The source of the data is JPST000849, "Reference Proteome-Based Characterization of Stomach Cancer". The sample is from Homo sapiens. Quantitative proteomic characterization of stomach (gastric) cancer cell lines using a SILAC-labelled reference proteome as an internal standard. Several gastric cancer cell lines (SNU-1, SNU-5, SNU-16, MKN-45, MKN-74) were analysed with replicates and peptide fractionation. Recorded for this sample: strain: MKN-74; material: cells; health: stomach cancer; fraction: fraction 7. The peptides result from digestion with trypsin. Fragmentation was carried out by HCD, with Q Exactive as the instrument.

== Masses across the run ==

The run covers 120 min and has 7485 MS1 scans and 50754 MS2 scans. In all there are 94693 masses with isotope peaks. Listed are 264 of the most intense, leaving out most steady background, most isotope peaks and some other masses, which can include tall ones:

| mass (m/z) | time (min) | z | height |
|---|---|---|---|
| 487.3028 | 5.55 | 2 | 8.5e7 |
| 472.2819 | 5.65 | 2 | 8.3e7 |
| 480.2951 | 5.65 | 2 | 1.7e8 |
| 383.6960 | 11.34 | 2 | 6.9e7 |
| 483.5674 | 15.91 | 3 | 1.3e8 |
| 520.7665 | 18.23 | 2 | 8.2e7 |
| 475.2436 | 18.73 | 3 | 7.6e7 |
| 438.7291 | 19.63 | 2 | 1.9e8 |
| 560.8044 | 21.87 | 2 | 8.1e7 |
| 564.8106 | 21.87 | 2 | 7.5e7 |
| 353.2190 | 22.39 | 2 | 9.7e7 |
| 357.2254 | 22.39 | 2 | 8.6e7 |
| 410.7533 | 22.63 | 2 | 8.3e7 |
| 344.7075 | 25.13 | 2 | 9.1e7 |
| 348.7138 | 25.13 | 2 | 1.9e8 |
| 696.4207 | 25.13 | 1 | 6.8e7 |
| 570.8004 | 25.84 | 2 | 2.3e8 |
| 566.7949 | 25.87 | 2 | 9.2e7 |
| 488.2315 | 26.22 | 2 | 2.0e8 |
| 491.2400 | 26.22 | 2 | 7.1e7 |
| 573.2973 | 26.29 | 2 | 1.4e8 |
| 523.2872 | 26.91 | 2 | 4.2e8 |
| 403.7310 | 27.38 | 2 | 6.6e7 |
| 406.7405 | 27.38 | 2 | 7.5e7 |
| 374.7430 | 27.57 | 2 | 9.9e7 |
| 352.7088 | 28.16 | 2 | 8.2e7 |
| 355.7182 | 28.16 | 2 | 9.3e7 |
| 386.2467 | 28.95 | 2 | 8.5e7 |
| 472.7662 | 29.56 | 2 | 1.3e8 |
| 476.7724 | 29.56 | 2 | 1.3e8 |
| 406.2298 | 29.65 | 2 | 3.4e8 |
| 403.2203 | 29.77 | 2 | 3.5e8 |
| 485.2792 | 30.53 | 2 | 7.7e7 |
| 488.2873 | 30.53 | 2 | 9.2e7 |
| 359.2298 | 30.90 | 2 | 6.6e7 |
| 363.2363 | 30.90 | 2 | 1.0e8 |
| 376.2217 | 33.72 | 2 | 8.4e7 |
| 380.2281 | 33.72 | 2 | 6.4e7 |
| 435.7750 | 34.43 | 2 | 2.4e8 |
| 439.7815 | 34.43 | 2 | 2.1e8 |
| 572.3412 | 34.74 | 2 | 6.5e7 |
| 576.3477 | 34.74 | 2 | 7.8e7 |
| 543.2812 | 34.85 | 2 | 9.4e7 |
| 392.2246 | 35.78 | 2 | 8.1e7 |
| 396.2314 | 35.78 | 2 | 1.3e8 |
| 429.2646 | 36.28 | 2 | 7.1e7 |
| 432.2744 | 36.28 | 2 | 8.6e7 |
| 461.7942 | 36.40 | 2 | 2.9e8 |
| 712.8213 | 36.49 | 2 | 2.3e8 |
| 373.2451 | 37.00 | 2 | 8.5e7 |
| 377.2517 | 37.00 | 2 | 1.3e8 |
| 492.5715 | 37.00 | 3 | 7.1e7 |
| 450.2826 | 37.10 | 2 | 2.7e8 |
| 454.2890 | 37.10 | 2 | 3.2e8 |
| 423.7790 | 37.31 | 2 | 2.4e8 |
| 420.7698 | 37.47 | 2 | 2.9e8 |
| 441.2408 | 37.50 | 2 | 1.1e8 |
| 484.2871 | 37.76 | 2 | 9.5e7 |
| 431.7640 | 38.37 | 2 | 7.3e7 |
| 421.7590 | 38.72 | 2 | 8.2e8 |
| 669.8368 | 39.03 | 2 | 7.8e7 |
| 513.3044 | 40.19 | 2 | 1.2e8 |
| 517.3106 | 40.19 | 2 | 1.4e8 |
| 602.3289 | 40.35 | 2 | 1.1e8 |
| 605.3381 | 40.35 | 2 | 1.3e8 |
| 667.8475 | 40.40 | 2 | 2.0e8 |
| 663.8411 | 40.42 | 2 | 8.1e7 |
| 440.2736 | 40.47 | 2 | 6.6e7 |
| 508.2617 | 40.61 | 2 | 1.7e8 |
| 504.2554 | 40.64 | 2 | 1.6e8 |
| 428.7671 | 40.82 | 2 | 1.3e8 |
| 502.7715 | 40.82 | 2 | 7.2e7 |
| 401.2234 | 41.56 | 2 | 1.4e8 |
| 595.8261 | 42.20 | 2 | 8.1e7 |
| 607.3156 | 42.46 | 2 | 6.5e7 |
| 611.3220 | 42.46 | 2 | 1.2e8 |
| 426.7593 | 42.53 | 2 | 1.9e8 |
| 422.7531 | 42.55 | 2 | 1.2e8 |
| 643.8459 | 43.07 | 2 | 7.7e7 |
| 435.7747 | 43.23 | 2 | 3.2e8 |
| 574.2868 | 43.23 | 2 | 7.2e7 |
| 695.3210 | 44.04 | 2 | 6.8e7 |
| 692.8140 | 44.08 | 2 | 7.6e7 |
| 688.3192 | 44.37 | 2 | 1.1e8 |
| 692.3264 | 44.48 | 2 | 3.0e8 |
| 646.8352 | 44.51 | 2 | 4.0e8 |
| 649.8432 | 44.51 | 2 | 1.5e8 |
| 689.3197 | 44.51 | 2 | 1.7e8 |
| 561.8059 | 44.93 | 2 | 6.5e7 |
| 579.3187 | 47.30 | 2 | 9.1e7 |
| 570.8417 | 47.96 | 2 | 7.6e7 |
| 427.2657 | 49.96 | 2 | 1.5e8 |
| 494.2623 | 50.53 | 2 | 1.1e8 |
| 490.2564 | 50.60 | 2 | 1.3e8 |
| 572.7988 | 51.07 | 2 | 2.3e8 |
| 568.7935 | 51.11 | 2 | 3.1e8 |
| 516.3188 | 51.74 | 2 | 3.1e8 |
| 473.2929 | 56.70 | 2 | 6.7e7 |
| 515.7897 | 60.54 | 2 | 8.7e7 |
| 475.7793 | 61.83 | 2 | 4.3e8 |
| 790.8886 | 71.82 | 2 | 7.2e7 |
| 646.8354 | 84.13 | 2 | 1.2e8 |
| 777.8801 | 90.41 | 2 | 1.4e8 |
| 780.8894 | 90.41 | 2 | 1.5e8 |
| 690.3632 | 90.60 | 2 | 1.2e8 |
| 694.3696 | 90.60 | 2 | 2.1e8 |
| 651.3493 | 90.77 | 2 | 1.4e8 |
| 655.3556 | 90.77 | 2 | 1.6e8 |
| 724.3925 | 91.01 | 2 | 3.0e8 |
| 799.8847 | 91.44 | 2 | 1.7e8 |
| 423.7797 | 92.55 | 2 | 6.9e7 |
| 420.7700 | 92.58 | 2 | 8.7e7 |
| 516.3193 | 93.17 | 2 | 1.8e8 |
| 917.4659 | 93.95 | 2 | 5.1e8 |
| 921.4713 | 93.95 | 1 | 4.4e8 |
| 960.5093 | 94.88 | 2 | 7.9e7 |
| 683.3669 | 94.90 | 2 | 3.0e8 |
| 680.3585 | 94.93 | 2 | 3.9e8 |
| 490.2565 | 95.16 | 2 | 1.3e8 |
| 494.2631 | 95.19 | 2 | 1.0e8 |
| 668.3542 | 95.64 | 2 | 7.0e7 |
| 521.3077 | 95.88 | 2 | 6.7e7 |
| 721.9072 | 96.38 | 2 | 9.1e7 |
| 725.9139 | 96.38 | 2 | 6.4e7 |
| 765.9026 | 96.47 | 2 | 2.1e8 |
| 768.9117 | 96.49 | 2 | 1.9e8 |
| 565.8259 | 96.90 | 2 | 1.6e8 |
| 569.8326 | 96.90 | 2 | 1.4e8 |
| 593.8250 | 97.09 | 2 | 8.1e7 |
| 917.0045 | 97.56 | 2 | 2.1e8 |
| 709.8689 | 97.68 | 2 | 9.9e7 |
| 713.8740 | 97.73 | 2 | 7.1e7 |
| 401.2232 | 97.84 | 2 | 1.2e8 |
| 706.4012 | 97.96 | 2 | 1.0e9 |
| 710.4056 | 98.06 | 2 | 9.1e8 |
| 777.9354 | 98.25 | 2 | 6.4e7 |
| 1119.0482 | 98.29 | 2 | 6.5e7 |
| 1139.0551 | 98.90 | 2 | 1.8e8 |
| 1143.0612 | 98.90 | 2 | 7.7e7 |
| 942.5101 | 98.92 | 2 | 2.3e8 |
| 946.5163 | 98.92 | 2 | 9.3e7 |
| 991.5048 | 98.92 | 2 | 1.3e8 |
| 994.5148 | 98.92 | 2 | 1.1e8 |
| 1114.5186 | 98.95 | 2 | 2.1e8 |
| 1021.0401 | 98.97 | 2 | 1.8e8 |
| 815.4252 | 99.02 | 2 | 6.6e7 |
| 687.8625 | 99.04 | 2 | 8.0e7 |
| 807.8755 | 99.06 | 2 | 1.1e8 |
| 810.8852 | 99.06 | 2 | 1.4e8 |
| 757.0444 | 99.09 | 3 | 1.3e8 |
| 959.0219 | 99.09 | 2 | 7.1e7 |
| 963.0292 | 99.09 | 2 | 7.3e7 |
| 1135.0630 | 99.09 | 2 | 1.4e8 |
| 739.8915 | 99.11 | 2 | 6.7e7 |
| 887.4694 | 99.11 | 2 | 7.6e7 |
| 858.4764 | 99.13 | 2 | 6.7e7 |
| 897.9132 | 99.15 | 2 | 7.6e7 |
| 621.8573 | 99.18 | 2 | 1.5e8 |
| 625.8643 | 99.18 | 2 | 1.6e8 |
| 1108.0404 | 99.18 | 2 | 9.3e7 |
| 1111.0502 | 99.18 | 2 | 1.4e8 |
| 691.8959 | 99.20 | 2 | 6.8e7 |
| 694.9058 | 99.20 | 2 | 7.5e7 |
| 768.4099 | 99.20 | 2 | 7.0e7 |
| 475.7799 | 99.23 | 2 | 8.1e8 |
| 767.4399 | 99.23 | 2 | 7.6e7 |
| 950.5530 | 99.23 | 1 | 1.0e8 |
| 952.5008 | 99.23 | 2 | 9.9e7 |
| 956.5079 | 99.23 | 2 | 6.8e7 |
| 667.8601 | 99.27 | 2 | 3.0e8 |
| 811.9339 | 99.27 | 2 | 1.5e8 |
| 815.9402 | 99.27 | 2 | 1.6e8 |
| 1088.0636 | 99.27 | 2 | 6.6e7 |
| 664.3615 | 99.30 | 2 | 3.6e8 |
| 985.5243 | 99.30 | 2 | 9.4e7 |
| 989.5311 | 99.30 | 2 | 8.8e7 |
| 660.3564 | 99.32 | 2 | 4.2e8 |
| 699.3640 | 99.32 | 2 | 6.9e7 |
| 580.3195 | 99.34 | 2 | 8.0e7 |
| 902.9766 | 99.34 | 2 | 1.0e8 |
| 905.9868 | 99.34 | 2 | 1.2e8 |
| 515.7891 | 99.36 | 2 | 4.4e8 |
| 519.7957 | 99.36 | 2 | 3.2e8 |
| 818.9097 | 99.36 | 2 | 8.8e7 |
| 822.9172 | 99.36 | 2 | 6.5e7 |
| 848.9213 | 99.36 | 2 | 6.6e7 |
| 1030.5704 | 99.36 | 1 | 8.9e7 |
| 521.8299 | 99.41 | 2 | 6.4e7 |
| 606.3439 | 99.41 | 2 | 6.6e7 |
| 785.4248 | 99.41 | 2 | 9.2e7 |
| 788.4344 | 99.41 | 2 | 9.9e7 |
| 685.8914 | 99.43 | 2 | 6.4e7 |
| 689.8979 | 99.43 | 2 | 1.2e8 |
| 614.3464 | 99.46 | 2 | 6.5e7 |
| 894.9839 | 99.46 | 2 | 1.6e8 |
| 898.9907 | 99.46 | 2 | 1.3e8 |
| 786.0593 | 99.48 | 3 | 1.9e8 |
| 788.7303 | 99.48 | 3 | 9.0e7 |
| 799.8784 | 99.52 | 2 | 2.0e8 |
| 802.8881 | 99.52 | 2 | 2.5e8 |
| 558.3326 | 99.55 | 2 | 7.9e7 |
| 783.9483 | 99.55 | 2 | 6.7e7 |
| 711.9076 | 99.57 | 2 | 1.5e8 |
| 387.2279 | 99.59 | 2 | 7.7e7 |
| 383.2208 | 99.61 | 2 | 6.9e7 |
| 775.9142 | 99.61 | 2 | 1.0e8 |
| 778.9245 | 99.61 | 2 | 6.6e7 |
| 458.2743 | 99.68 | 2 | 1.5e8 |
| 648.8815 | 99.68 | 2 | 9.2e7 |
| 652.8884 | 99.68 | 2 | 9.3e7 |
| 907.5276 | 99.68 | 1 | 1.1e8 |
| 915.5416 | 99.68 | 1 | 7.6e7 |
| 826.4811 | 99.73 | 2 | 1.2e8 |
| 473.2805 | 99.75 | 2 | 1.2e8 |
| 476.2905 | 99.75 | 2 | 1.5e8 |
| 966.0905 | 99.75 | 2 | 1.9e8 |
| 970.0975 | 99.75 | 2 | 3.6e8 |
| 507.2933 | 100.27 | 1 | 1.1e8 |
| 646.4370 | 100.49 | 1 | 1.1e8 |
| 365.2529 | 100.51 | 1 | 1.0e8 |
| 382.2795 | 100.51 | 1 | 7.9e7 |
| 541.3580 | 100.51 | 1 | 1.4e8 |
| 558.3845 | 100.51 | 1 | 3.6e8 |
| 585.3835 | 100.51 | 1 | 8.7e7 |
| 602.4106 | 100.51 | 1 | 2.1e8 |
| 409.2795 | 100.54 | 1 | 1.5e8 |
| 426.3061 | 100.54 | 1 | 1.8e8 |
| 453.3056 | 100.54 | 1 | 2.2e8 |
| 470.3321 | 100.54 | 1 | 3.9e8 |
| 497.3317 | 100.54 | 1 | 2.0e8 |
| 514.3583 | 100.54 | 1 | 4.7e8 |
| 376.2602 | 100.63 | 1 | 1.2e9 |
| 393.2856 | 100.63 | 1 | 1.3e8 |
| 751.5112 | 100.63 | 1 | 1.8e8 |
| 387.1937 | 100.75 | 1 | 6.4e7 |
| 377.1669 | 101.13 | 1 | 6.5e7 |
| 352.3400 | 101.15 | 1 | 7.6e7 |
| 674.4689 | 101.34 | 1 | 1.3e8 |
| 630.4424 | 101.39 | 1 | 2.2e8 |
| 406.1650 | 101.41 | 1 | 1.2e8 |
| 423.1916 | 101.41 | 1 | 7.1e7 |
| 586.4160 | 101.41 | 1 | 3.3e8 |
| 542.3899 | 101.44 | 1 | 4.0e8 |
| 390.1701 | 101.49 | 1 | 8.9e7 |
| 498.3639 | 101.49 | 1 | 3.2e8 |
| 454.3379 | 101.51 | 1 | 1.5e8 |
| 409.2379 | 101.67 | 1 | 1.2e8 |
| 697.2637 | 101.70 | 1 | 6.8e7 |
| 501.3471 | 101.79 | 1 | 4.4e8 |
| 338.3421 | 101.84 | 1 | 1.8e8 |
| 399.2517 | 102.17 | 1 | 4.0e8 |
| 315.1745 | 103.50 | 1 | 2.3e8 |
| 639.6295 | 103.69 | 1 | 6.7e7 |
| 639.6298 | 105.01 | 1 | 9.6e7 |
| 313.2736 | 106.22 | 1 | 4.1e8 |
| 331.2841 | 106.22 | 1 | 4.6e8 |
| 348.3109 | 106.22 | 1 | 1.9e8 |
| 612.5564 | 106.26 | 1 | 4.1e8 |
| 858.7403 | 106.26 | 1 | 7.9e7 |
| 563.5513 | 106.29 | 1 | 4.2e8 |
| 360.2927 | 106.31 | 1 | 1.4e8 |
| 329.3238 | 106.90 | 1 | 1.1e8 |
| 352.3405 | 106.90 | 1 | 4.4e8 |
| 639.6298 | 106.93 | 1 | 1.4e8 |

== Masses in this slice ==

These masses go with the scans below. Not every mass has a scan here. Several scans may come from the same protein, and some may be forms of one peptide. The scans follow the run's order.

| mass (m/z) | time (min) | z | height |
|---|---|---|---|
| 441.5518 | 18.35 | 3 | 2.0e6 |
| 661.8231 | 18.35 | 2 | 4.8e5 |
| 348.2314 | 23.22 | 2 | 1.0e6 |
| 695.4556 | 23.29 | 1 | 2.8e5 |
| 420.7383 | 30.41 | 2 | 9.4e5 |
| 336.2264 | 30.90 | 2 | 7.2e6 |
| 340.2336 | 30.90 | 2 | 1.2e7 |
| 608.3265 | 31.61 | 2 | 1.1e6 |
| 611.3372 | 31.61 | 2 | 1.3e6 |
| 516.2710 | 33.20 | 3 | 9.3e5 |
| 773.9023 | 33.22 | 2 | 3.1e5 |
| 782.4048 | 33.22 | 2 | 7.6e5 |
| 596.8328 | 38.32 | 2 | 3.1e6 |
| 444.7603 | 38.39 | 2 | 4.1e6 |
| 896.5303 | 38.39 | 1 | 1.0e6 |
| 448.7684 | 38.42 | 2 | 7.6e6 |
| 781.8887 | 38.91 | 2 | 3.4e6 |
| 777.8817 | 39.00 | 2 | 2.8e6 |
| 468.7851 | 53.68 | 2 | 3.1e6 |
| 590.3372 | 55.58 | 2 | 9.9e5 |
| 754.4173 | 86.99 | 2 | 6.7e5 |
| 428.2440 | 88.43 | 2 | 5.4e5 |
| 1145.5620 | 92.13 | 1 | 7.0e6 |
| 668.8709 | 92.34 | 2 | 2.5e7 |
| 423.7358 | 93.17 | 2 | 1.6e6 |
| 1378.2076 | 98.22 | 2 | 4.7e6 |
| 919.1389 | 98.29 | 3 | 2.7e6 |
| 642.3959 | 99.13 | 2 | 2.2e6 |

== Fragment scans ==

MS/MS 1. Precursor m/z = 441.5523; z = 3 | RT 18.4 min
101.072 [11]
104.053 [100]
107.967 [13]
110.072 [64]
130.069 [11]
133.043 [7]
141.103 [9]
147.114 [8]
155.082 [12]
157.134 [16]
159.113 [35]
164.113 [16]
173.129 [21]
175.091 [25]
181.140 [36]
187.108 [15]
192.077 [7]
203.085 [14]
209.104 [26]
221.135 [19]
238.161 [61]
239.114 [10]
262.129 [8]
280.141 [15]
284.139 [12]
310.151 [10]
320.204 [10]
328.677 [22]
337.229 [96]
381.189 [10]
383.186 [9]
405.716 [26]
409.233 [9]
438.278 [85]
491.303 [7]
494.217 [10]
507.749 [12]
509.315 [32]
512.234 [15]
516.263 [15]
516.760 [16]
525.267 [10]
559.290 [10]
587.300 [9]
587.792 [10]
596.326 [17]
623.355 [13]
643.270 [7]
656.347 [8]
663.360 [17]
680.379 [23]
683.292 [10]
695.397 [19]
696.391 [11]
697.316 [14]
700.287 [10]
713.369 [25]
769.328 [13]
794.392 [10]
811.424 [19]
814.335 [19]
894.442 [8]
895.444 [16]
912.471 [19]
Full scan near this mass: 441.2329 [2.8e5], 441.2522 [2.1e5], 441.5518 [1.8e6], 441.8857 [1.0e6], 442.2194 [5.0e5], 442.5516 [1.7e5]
Peptide candidates:
1. MAAHTMGNATVGR(+6): 99%
Peak labels:
104.053: M immonium
110.072: H immonium
164.113: y1-NH3
175.091: a2
181.140: y1
203.085: b2
209.104: internal-AH
221.135: y2-NH3
238.161: y2
239.114: internal-HT
280.141: internal-AAH
310.151: internal-AHT
320.204: y3-NH3
337.229: y3
381.189: internal-AAHT
438.278: y4
491.303: y5-H2O
494.217: b5-H2O
509.315: y5
512.234: b5
516.263: y10-H2O(2+)
525.267: y10(2+)
587.300: y12-H2O(2+)
587.792: y12-NH3(2+)
623.355: y6
643.270: b6
680.379: y7
700.287: b7
794.392: y8-NH3
811.424: y8
814.335: b8
895.444: y9-NH3
912.471: y9

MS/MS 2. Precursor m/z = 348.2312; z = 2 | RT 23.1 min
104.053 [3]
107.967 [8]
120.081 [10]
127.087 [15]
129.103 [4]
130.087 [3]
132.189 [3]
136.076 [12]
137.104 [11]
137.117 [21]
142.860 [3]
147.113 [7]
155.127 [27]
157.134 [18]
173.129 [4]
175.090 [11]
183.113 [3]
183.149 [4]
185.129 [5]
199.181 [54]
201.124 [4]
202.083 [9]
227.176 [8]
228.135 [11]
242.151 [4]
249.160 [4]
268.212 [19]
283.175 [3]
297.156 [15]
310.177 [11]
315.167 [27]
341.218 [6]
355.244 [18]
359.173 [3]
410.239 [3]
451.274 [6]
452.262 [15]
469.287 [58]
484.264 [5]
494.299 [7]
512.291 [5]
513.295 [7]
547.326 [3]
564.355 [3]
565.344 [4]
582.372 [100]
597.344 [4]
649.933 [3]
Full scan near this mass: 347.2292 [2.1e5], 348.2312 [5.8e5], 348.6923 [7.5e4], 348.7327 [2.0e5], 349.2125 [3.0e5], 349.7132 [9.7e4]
Peptide candidates:
1. LIGGISK(+8): 90%
Peak labels:
137.117: y1-H2O
155.127: y1
173.129: internal-IS-CO
183.113: internal-IS-H2O
199.181: a2
201.124: internal-IS
227.176: b2
228.135: internal-IGG
283.175: y6-NH3(2+)
315.167: internal-GGIS
341.218: b4
355.244: y3
451.274: y5-H2O
452.262: y5-NH3
469.287: y5
565.344: y6-NH3
582.372: y6

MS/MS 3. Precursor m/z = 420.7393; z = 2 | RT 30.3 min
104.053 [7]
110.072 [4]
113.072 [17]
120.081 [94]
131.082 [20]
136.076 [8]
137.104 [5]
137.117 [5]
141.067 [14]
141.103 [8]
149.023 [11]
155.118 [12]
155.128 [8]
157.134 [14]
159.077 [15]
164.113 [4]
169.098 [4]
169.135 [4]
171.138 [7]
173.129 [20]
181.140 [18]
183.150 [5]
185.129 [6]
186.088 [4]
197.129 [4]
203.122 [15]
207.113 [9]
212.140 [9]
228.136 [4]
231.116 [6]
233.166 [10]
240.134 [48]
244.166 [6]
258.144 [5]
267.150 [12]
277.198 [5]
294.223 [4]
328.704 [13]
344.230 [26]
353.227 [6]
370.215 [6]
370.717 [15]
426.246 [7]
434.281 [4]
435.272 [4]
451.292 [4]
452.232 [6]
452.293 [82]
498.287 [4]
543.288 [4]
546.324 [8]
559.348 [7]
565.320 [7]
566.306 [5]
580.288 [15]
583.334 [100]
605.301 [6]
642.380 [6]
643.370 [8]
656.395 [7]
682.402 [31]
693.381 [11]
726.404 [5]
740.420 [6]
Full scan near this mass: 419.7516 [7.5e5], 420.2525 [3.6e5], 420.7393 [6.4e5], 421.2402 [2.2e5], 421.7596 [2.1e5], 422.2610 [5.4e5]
Peptide candidates:
1. GTVMGTLR(+6): 99%
Peak labels:
104.053: M immonium
131.082: a2
141.067: b2-H2O
159.077: b2
164.113: y1-NH3
181.140: y1
203.122: internal-VM-CO
231.116: internal-VM
240.134: b3-H2O
258.144: b3
277.198: y2-NH3
294.223: y2
434.281: y4-H2O
452.293: y4
565.320: y5-H2O
566.306: y5-NH3
583.334: y5
682.402: y6

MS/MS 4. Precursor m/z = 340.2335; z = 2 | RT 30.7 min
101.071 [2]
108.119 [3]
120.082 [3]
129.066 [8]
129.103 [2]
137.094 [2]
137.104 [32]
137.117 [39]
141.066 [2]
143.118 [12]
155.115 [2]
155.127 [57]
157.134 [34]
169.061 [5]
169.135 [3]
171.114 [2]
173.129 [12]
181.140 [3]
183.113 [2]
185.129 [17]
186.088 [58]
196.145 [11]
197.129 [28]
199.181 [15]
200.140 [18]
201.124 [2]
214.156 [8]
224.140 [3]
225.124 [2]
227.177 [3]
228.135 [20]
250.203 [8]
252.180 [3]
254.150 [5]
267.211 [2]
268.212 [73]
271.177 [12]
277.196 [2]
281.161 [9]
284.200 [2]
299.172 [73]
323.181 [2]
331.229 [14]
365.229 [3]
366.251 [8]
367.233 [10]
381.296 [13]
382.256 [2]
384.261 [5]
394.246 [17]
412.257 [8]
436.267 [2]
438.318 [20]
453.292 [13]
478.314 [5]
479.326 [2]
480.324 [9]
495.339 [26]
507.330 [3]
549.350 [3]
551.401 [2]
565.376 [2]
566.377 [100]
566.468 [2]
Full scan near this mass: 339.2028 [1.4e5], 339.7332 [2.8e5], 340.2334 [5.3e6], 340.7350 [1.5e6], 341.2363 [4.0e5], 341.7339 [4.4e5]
Peptide candidates:
1. ALGGLLK(+8): 30%
2. ALGGILK(+8): 30%
3. AIGGIIK(+8): 30%
These differ only by I and L, which have the same mass.
Peak labels for the leading candidate:
137.117: y1-H2O
143.118: internal-LG-CO
155.127: y1
157.134: a2
171.114: internal-LG
185.129: b2
199.181: internal-LL-CO
214.156: a3
224.140: b3-H2O
227.177: internal-LL
228.135: internal-LGG
250.203: y2-H2O
268.212: y2
271.177: a4
281.161: b4-H2O
284.200: internal-GLL
299.172: b4
331.229: parent-H2O(2+)
381.296: y3
384.261: a5
394.246: b5-H2O
412.257: b5
438.318: y4
478.314: y5-NH3
495.339: y5
507.330: b6-H2O

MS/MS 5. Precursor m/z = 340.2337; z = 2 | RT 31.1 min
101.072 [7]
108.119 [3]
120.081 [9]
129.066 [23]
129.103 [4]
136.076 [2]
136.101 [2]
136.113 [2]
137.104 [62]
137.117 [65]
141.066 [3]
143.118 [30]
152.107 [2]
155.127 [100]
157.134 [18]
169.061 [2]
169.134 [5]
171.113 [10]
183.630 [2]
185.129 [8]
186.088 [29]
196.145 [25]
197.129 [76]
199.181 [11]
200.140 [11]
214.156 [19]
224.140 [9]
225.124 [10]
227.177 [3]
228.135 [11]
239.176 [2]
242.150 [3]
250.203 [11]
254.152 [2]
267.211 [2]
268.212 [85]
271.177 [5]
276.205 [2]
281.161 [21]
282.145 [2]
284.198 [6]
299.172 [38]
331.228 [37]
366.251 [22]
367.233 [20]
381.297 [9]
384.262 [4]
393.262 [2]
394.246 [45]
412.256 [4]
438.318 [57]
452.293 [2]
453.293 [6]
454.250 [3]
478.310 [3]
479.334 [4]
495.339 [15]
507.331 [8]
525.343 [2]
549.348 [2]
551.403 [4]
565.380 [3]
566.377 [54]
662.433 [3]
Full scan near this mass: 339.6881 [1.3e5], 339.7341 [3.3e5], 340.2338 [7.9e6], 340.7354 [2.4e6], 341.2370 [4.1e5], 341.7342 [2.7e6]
Peptide candidates:
1. ALGGLLK(+8): 30%
2. ALGGILK(+8): 30%
3. AIGGIIK(+8): 30%
These differ only by I and L, which have the same mass.
Peak labels for the leading candidate:
137.117: y1-H2O
143.118: internal-LG-CO
155.127: y1
157.134: a2
171.113: internal-LG
185.129: b2
199.181: internal-LL-CO
214.156: a3
224.140: b3-H2O
227.177: internal-LL
228.135: internal-LGG
242.150: b3
250.203: y2-H2O
268.212: y2
271.177: a4
281.161: b4-H2O
284.198: internal-GLL
299.172: b4
331.228: parent-H2O(2+)
381.297: y3
384.262: a5
394.246: b5-H2O
412.256: b5
438.318: y4
478.310: y5-NH3
495.339: y5
507.331: b6-H2O
525.343: b6

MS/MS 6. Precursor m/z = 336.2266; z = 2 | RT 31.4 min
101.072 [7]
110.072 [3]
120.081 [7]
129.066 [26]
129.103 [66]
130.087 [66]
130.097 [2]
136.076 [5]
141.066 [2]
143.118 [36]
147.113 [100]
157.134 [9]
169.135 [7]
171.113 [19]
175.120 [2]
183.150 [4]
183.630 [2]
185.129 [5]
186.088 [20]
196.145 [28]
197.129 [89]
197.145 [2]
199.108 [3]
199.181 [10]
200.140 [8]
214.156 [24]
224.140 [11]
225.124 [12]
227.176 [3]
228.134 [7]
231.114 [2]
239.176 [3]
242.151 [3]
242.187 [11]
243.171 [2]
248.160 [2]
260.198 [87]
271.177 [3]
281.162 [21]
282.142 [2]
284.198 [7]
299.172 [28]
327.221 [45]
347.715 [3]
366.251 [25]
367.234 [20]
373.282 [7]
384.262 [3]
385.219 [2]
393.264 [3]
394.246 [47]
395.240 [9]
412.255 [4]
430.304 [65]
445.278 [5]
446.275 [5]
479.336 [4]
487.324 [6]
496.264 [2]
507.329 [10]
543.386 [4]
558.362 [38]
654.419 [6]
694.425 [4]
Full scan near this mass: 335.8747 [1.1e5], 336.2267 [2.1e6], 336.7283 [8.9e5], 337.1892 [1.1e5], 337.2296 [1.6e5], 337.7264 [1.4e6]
Peptide candidates:
1. ALGGLLK: 30%
2. ALGGILK: 30%
3. AIGGIIK: 30%
These differ only by I and L, which have the same mass.
Peak labels for the leading candidate:
129.103: y1-H2O
130.087: y1-NH3
143.118: internal-LG-CO
147.113: y1
157.134: a2
171.113: internal-LG
185.129: b2
199.181: internal-LL-CO
214.156: a3
224.140: b3-H2O
227.176: internal-LL
228.134: internal-LGG
242.151: b3
242.187: y2-H2O
243.171: y2-NH3
260.198: y2
271.177: a4
281.162: b4-H2O
284.198: internal-GLL
299.172: b4
327.221: parent-H2O(2+)
373.282: y3
384.262: a5
394.246: b5-H2O
412.255: b5
430.304: y4
487.324: y5
507.329: b6-H2O

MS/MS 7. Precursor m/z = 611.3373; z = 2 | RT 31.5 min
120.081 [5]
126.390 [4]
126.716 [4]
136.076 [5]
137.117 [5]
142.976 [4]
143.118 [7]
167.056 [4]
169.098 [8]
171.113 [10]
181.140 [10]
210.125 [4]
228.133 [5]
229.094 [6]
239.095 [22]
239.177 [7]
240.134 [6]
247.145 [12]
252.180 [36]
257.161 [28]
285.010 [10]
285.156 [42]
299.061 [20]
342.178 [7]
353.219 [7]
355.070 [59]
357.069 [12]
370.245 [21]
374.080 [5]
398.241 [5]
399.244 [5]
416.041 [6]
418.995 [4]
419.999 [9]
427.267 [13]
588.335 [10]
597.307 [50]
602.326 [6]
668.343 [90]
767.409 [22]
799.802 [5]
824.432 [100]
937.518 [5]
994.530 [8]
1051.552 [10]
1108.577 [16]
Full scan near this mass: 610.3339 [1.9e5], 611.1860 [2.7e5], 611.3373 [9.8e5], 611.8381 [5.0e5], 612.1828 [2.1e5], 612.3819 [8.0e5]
Peptide candidates:
1. LGGGLGVAGGNSTR(+6): 99%
Peak labels:
143.118: a2
171.113: b2
181.140: y1
210.125: b3-H2O
228.133: b3
229.094: internal-GGN
257.161: a4
285.156: b4
370.245: a5
398.241: b5
597.307: y6
602.326: parent-H2O(2+)
668.343: y7
767.409: y8
824.432: y9
937.518: y10
994.530: y11
1051.552: y12
1108.577: y13

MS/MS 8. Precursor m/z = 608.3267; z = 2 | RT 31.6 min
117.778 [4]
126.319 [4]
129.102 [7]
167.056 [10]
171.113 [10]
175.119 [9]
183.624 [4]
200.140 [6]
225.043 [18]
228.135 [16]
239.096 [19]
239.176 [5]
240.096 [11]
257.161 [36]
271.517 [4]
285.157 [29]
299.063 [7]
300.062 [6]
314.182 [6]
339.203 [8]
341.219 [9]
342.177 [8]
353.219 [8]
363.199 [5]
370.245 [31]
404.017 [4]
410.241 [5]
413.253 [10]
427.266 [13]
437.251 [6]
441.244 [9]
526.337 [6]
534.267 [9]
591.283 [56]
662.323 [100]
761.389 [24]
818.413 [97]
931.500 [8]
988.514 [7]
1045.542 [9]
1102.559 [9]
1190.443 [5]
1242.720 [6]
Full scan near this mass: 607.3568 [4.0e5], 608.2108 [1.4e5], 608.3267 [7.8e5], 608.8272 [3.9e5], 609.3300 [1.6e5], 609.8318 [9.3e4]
Compared with scan 7, the neutral mass is about 6.02 Da lighter. Shared peaks include scan 7's b2, b3 and b4. Shifted by that mass: scan 7's y1 to 175.119, y6 to 591.283, y7 to 662.323, y8 to 761.389, y9 to 818.413.
Peptide candidates:
1. LGGGLGVAGGNSTR: 99%
Peak labels:
171.113: b2
175.119: y1
200.140: a3
228.135: b3
257.161: a4
285.157: b4
341.219: internal-LGVA
363.199: y3
437.251: b6-H2O
534.267: y5
591.283: y6
662.323: y7
761.389: y8
818.413: y9
931.500: y10
988.514: y11
1045.542: y12
1102.559: y13

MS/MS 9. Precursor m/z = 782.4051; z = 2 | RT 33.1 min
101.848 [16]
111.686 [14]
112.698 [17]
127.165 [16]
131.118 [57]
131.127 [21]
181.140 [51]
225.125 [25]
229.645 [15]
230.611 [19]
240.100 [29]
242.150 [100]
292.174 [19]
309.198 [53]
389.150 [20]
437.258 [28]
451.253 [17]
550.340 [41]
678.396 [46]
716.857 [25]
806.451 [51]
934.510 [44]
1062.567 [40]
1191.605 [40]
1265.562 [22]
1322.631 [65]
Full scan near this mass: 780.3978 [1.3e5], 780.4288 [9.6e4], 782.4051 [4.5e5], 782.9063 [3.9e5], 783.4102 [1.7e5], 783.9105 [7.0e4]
Peptide candidates:
1. LQMEQQQQLQQR(+6): 99%
Peak labels:
181.140: y1
225.125: b2-NH3
242.150: b2
292.174: y2-NH3
309.198: y2
389.150: internal-QME
437.258: y3
550.340: y4
678.396: y5
716.857: y11-H2O(2+)
806.451: y6
934.510: y7
1062.567: y8
1191.605: y9

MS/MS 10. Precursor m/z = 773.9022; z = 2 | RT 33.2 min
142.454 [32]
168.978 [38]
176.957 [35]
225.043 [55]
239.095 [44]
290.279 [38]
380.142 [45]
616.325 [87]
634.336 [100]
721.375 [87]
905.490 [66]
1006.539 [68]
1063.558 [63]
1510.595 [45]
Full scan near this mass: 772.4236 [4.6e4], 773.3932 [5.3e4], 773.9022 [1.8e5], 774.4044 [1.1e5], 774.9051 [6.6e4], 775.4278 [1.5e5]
Peptide candidates:
1. LDSPAGTALSPSGHTK(+8): 90%
Peak labels:
616.325: y13(2+)
634.336: y6
721.375: y7
905.490: y9
1006.539: y10
1063.558: y11

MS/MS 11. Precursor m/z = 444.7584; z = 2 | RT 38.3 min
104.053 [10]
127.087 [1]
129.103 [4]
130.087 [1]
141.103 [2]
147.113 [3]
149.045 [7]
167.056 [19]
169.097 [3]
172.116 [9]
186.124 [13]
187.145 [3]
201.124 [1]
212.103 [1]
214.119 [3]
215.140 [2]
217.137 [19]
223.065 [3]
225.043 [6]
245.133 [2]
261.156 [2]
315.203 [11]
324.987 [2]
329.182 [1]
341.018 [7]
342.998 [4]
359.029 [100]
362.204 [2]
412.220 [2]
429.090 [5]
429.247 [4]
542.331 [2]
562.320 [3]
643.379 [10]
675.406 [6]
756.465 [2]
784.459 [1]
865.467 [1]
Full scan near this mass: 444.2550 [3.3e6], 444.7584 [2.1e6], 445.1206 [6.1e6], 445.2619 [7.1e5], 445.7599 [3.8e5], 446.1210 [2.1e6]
Peptide candidates:
1. MLTINPAK selected as M+1: 90%
Peak labels:
104.053: M immonium
129.103: y1-H2O
130.087: y1-NH3
147.113: y1
201.124: y2-NH3
217.137: a2
245.133: b2
315.203: y3
329.182: internal-TIN
412.220: y4-NH3
429.247: y4
542.331: y5
643.379: y6
756.465: y7

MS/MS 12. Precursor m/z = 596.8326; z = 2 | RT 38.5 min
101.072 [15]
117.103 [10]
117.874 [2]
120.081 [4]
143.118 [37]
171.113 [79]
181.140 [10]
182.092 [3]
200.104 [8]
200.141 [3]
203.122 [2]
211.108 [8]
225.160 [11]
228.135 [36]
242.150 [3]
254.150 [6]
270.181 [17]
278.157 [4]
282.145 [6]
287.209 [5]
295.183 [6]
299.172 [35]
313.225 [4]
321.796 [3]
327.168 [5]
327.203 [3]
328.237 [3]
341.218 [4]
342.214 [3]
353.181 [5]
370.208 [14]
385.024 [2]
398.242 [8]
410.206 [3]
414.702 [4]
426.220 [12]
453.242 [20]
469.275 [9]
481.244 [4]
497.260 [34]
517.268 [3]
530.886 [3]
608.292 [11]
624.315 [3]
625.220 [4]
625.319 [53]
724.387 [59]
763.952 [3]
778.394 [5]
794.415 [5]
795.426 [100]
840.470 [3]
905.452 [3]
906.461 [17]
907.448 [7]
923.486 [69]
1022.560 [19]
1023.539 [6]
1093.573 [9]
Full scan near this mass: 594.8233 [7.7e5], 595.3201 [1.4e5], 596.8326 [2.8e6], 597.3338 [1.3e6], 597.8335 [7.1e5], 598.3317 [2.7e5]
Peptide candidates:
1. VAVQAVQAMNR(+6): 99%
Peak labels:
101.072: Q immonium
143.118: a2
171.113: b2
181.140: y1
200.104: internal-QA
200.141: internal-VQ-CO
228.135: internal-VQ
270.181: b3
278.157: y2-NH3
295.183: y2
299.172: internal-AVQ
370.208: internal-AVQA
398.242: b4
426.220: y3
469.275: b5
497.260: y4
608.292: y5-NH3
625.319: y5
724.387: y6
778.394: y7-NH3
795.426: y7
906.461: y8-NH3
923.486: y8
1022.560: y9

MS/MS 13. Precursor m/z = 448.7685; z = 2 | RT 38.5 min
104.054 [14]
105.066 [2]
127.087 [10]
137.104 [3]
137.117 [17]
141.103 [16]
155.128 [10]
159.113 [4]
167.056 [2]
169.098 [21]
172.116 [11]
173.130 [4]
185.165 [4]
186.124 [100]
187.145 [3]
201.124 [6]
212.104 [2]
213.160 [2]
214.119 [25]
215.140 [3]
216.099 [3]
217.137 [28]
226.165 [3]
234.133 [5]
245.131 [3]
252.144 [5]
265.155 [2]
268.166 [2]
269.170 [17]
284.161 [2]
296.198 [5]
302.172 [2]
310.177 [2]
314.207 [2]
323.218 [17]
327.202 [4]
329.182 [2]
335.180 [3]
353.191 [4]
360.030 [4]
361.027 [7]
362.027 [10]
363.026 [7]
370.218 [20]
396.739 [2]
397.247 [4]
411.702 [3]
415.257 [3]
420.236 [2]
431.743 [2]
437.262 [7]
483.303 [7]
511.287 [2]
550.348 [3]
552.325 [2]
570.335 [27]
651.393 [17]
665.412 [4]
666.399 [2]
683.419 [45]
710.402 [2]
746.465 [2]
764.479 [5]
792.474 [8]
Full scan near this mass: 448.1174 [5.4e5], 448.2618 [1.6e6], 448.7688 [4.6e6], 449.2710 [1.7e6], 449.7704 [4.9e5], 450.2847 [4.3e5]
Peptide candidates:
1. NVLSLTNK(+8): 99%
Peak labels:
137.117: y1-H2O
155.128: y1
173.130: internal-LS-CO
185.165: internal-VL-CO
186.124: a2
187.145: internal-LT-CO
201.124: internal-LS
213.160: internal-VL
214.119: b2
215.140: internal-LT
216.099: internal-TN
252.144: y2-NH3
269.170: y2
284.161: internal-SLT-H2O
296.198: internal-LSL-H2O
302.172: internal-SLT
310.177: b3-NH3
314.207: internal-LSL
327.202: b3
329.182: internal-LTN
353.191: y3-NH3
370.218: y3
415.257: internal-LSLT
483.303: y4
552.325: y5-H2O
570.335: y5
665.412: y6-H2O
666.399: y6-NH3
683.419: y6
764.479: y7-H2O

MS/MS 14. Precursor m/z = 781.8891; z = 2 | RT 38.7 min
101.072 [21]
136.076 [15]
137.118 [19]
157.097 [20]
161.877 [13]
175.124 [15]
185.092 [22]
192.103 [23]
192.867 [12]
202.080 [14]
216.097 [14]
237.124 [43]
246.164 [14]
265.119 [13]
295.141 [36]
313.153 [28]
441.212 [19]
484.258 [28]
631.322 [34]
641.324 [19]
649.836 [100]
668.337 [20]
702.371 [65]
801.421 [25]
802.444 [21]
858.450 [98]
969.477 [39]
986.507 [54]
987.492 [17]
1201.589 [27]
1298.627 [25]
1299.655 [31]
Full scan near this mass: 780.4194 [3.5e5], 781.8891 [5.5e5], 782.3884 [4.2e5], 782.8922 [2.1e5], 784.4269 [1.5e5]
Peptide candidates:
1. YTPSQQGVAFNSGAK(+8): 99%
Peak labels:
101.072: Q immonium
136.076: Y immonium
157.097: internal-GV
185.092: internal-PS
202.080: internal-NS
216.097: internal-SQ
237.124: a2
265.119: b2
484.258: y5
631.322: y6
641.324: y13-NH3(2+)
649.836: y13(2+)
702.371: y7
801.421: y8
858.450: y9
969.477: y10-NH3
986.507: y10
1201.589: y12
1298.627: y13

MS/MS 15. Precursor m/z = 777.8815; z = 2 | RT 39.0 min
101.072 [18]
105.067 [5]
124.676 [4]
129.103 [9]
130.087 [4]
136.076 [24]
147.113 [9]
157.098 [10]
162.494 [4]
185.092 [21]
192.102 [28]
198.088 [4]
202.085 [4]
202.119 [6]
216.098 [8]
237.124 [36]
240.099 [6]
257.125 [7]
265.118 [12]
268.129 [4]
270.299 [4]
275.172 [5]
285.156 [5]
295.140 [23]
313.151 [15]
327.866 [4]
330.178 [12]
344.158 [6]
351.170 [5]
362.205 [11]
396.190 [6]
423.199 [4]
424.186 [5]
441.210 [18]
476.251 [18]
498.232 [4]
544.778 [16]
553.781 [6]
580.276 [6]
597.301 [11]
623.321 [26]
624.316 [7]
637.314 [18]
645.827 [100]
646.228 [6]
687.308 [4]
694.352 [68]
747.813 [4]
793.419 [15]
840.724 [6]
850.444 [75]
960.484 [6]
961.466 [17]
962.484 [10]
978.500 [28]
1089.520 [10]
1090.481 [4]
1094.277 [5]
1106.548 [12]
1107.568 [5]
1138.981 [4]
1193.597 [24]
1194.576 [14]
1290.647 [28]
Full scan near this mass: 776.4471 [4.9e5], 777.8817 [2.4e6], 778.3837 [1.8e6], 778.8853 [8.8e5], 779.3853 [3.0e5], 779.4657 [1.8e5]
Compared with scan 14, this peptide measures about 8.02 Da lighter. Shared peaks include scan 14's b2. Moved by the same mass: that scan's y5 to 476.251, y6 to 623.321, y7 to 694.352, y8 to 793.419, y9 to 850.444.
Peptide candidates:
1. YTPSQQGVAFNSGAK: 99%
Peak labels:
101.072: Q immonium
129.103: y1-H2O
130.087: y1-NH3
136.076: Y immonium
147.113: y1
157.098: internal-GV
185.092: internal-PS
198.088: internal-SQ-H2O
216.098: internal-SQ
237.124: a2
257.125: internal-QQ
265.118: b2
275.172: y3
285.156: internal-QGV
295.140: internal-PSQ-H2O
313.151: internal-PSQ
344.158: b3-H2O
362.205: y4
441.210: internal-PSQQ
476.251: y5
498.232: internal-PSQQG
544.778: y11-H2O(2+)
553.781: y11(2+)
597.301: y12(2+)
623.321: y6
637.314: y13-NH3(2+)
645.827: y13(2+)
687.308: b6-H2O
694.352: y7
793.419: y8
850.444: y9
960.484: y10-H2O
961.466: y10-NH3
978.500: y10
1089.520: y11-NH3
1106.548: y11
1193.597: y12
1290.647: y13

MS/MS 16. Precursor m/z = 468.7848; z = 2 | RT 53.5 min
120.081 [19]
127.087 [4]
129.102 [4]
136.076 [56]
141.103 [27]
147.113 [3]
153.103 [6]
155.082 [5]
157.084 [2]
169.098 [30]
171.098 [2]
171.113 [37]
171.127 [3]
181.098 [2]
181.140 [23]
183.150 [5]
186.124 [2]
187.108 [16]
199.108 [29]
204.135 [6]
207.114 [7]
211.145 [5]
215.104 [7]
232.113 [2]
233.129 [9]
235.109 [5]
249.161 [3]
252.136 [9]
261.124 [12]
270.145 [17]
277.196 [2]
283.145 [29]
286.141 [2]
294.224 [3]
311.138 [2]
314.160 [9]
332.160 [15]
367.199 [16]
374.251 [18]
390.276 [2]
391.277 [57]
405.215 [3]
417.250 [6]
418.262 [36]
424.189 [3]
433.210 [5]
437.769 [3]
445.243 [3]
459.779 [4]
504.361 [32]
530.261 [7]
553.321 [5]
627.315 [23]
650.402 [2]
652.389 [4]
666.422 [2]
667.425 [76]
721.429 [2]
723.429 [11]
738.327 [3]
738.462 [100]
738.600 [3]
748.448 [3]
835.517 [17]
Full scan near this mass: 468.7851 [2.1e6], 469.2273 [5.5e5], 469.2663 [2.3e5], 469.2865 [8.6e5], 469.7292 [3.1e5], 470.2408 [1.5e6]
Peptide candidates:
1. TPAYIPIR(+6): 99%
Peak labels:
136.076: Y immonium
141.103: internal-PA-CO
169.098: internal-PA
171.113: a2
181.098: b2-H2O
181.140: y1
183.150: internal-IP-CO
199.108: b2
207.114: internal-AY-CO
211.145: internal-IP
235.109: internal-AY
252.136: b3-H2O
270.145: b3
277.196: y2-NH3
294.224: y2
332.160: internal-PAY
374.251: y3-NH3
391.277: y3
405.215: a4
418.262: y7(2+)
433.210: b4
445.243: internal-PAYI
459.779: parent-H2O(2+)
504.361: y4
650.402: y5-NH3
667.425: y5
738.462: y6
835.517: y7

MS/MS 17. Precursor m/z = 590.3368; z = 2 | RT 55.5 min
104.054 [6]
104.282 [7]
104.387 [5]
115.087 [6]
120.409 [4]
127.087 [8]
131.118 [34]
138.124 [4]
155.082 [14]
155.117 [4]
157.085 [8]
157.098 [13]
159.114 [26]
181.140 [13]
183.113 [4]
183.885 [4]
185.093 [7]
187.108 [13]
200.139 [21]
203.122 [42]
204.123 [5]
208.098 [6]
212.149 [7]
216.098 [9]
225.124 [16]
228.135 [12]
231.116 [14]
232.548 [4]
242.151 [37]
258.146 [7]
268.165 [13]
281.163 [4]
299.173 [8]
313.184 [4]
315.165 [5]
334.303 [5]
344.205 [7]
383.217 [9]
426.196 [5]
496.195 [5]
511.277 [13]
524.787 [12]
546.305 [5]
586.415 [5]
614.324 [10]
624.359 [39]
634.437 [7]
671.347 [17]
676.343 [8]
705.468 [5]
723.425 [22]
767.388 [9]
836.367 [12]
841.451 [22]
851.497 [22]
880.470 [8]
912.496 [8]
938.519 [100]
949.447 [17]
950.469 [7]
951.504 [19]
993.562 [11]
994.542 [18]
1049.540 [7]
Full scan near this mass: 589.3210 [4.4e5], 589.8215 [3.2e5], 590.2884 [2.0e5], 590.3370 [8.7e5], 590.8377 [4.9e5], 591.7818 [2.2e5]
Peptide candidates:
1. LQSQVLQAMR(+6): 99%
Peak labels:
104.054: M immonium
181.140: y1
225.124: b2-NH3
242.151: b2
315.165: internal-SQV
383.217: y3
511.277: y4
524.787: y9-H2O(2+)
624.359: y5
723.425: y6
851.497: y7
938.519: y8

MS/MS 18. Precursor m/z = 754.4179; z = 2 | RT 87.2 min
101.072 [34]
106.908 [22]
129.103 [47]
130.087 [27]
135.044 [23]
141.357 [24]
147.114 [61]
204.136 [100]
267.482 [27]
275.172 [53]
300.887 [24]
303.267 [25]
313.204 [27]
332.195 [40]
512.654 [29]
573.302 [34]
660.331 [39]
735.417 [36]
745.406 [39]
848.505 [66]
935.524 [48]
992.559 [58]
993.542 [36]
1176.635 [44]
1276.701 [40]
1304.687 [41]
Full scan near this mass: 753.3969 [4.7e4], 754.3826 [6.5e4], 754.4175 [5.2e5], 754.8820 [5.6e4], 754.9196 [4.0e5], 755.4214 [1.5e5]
Peptide candidates:
1. (ac)-SGPRPVVLSGPSGAGK: 99%
Peak labels:
129.103: y1-H2O
130.087: y1-NH3
147.114: y1
204.136: y2
275.172: y3
332.195: y4
573.302: y7
660.331: y8
735.417: b7
745.406: parent-H2O(2+)
848.505: b8
935.524: b9
992.559: b10
1176.635: b12
1276.701: a14
1304.687: b14

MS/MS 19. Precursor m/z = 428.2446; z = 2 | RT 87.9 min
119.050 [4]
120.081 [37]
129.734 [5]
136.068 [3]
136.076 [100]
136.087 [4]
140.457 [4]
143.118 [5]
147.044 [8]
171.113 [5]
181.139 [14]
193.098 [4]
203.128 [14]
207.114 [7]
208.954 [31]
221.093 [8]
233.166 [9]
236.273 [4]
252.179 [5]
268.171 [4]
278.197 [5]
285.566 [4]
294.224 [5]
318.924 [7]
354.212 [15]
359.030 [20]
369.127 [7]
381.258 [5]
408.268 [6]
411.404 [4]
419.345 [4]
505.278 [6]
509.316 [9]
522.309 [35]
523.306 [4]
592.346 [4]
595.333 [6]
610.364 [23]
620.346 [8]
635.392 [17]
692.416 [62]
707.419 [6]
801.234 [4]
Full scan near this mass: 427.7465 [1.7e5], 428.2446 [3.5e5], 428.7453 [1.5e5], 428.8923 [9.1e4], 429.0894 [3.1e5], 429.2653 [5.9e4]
Peptide candidates:
1. YGINNIR(+6): 99%
Peak labels:
136.076: Y immonium
143.118: internal-GI-CO
171.113: internal-GI
181.139: y1
193.098: a2
221.093: b2
294.224: y2
408.268: y3
505.278: y4-NH3
522.309: y4
635.392: y5
692.416: y6

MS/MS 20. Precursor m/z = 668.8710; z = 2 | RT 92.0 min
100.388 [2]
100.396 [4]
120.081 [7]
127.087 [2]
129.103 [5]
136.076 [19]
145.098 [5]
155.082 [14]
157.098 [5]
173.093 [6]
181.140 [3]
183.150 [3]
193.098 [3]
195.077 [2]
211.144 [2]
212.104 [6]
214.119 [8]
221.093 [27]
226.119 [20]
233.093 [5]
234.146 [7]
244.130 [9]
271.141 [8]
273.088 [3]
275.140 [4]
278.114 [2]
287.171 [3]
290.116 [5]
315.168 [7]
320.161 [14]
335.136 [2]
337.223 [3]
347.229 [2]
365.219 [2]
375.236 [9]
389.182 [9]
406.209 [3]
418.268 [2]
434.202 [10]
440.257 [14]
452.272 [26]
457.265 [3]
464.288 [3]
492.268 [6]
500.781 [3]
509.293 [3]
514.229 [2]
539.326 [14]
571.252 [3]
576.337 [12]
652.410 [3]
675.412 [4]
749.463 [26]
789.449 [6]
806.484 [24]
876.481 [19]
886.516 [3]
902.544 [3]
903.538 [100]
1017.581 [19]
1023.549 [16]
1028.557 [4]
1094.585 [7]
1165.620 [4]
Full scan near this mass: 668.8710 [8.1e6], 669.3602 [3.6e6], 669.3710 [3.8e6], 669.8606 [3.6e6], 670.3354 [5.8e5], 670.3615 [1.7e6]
Peptide candidates:
1. YGVNPGPIVGTTR(+6): 99%
Peak labels:
127.087: internal-PG-CO
129.103: internal-GV-CO
136.076: Y immonium
155.082: internal-PG
157.098: internal-GV
181.140: y1
183.150: internal-PI-CO
193.098: a2
211.144: internal-PI
212.104: internal-NP
214.119: internal-VN
221.093: b2
271.141: internal-GVN
320.161: b3
365.219: internal-PGPI
375.236: y7(2+)
406.209: a4
434.202: b4
440.257: y4
452.272: y9(2+)
464.288: internal-PGPIV
500.781: y10-NH3(2+)
509.293: y10(2+)
514.229: b5-NH3
539.326: y5
571.252: b6-NH3
652.410: y6
749.463: y7
806.484: y8
886.516: y9-NH3
903.538: y9
1017.581: y10

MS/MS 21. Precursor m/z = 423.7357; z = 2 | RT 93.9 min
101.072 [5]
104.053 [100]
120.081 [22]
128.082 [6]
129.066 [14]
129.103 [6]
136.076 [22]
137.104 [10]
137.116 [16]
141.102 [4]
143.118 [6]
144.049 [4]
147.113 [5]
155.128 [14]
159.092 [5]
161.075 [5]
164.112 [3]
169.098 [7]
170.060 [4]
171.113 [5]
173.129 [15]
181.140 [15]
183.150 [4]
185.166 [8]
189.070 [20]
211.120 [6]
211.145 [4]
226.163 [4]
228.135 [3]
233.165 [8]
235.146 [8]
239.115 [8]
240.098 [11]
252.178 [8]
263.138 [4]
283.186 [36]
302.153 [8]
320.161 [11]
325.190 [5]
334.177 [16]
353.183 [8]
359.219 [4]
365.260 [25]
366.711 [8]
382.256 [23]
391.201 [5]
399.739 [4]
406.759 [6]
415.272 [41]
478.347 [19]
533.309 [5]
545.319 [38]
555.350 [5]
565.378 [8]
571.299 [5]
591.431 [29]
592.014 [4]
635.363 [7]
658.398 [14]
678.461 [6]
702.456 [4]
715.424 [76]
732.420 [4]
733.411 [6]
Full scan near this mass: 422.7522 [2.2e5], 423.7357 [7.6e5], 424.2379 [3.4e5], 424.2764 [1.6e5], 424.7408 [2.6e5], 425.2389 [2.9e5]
Peptide candidates:
1. MGIYVGAK(+8): 99%
Peak labels:
101.072: internal-GA-CO
104.053: M immonium
129.066: internal-GA
136.076: Y immonium
137.116: y1-H2O
143.118: internal-GI-CO
155.128: y1
161.075: a2
171.113: internal-GI
189.070: b2
226.163: y2
228.135: internal-VGA
235.146: internal-YV-CO
263.138: internal-YV
283.186: y3
302.153: b3
320.161: internal-YVG
334.177: internal-GIY
382.256: y4
391.201: internal-YVGA
545.319: y5
658.398: y6
715.424: y7

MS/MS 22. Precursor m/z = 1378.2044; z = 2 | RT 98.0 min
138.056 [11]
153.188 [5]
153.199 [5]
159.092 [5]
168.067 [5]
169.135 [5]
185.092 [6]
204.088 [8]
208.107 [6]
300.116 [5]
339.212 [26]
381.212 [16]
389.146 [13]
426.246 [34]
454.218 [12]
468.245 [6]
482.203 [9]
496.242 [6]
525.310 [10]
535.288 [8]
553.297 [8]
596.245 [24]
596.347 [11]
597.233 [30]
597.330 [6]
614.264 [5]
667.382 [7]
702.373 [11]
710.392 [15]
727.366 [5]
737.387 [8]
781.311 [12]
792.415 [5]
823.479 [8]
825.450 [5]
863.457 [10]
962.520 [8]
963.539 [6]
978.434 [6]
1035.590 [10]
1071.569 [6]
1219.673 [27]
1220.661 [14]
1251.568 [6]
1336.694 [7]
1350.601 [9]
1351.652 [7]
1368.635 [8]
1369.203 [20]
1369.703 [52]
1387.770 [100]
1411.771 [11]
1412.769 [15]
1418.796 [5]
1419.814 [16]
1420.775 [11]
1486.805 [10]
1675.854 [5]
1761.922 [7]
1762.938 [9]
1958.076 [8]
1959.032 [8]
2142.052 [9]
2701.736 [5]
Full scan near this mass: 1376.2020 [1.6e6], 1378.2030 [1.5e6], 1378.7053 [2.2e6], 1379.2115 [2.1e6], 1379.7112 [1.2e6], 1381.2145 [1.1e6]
Peptide candidates:
1. QPSWDPSPVSSTVPAPSPLSAAAVSPSK(+8): 90%
Peak labels:
159.092: W immonium
185.092: internal-PS
208.107: b2-H2O
300.116: internal-DPS
339.212: y3
381.212: internal-PSPV
389.146: internal-SWD
426.246: y4
468.245: internal-PSPVS
482.203: b4-NH3
525.310: y5
553.297: internal-PSPLSA
596.245: b5-H2O
596.347: y6
597.233: b5-NH3
614.264: b5
667.382: y7
781.311: b7-NH3
825.450: y9
1035.590: y11
1071.569: y23(2+)
1219.673: y13
1251.568: b12-H2O
1368.635: b13
1369.203: parent-H2O(2+)
1369.703: parent-NH3(2+)
1387.770: y15
1761.922: y19
1762.938: y19 iso1
1958.076: y21
2142.052: b22-H2O

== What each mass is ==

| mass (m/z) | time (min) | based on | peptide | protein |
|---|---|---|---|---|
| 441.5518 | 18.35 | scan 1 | MAAHTMGNATVGR(+6) | TMPO |
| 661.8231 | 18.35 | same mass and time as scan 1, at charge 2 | MAAHTMGNATVGR(+6) | TMPO |
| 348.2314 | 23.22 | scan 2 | LIGGISK(+8) | MFSD10 (or a close relative) |
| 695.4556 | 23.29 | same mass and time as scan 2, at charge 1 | LIGGISK(+8) | MFSD10 (or a close relative) |
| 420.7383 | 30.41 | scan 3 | GTVMGTLR(+6) | MFSD10 |
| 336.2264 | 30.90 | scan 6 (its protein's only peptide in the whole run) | ALGGLLK (I or L uncertain) | MB (or a close relative) (rests on one peptide) |
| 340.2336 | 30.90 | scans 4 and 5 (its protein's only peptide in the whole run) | ALGGLLK(+8) (I or L uncertain) | MB (or a close relative) (rests on one peptide) |
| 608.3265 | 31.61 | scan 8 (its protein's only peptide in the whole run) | LGGGLGVAGGNSTR | MED4 (rests on one peptide) |
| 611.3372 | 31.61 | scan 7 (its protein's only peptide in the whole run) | LGGGLGVAGGNSTR(+6) | MED4 (rests on one peptide) |
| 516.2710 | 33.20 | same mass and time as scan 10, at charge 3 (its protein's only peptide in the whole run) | LDSPAGTALSPSGHTK(+8) | PYCR1 (rests on one peptide) |
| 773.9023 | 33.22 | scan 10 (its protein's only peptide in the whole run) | LDSPAGTALSPSGHTK(+8) | PYCR1 (rests on one peptide) |
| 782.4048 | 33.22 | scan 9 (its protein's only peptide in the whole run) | LQMEQQQQLQQR(+6) | TOMM22 (rests on one peptide) |
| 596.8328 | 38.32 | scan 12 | VAVQAVQAMNR(+6) | GUK1 |
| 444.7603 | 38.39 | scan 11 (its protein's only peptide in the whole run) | MLTINPAK selected as M+1 | CAMK2B (or a close relative) (rests on one peptide) |
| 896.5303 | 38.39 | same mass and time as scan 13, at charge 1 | NVLSLTNK(+8) | ITGB1 |
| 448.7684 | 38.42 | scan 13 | NVLSLTNK(+8) | ITGB1 |
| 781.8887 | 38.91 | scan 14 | YTPSQQGVAFNSGAK(+8) | SNW1 |
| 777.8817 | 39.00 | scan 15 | YTPSQQGVAFNSGAK | SNW1 |
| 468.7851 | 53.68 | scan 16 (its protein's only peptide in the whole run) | TPAYIPIR(+6) | COLGALT1 (rests on one peptide) |
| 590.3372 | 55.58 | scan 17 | LQSQVLQAMR(+6) | NDUFAF3 |
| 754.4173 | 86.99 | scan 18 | (ac)-SGPRPVVLSGPSGAGK | GUK1 |
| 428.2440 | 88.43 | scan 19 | YGINNIR(+6) | FARSA |
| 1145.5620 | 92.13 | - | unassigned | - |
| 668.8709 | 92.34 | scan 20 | YGVNPGPIVGTTR(+6) | TMPO |
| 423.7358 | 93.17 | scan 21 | MGIYVGAK(+8) | PFKL (or a close relative) |
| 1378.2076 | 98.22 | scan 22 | QPSWDPSPVSSTVPAPSPLSAAAVSPSK(+8) | RTN4 |
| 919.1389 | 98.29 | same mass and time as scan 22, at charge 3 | QPSWDPSPVSSTVPAPSPLSAAAVSPSK(+8) | RTN4 |
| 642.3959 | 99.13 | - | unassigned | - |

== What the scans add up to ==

- Scans 1 and 20: 2 peptides of Lamina-associated polypeptide 2, isoform alpha (TMPO, P42166). These scans cover residues 127-139 and 638-650 of its 694 residues.
- Scans 2 and 3: 2 peptides of Major facilitator superfamily domain-containing protein 10 (MFSD10, Q14728). These scans cover residues 148-154 and 394-401 of its 455 residues. 1 of the peptides could also come from a close relative.
- Scans 12 and 18: 2 peptides of Guanylate kinase (GUK1, Q16774). These scans cover residues 2-17 and 86-96 of its 197 residues.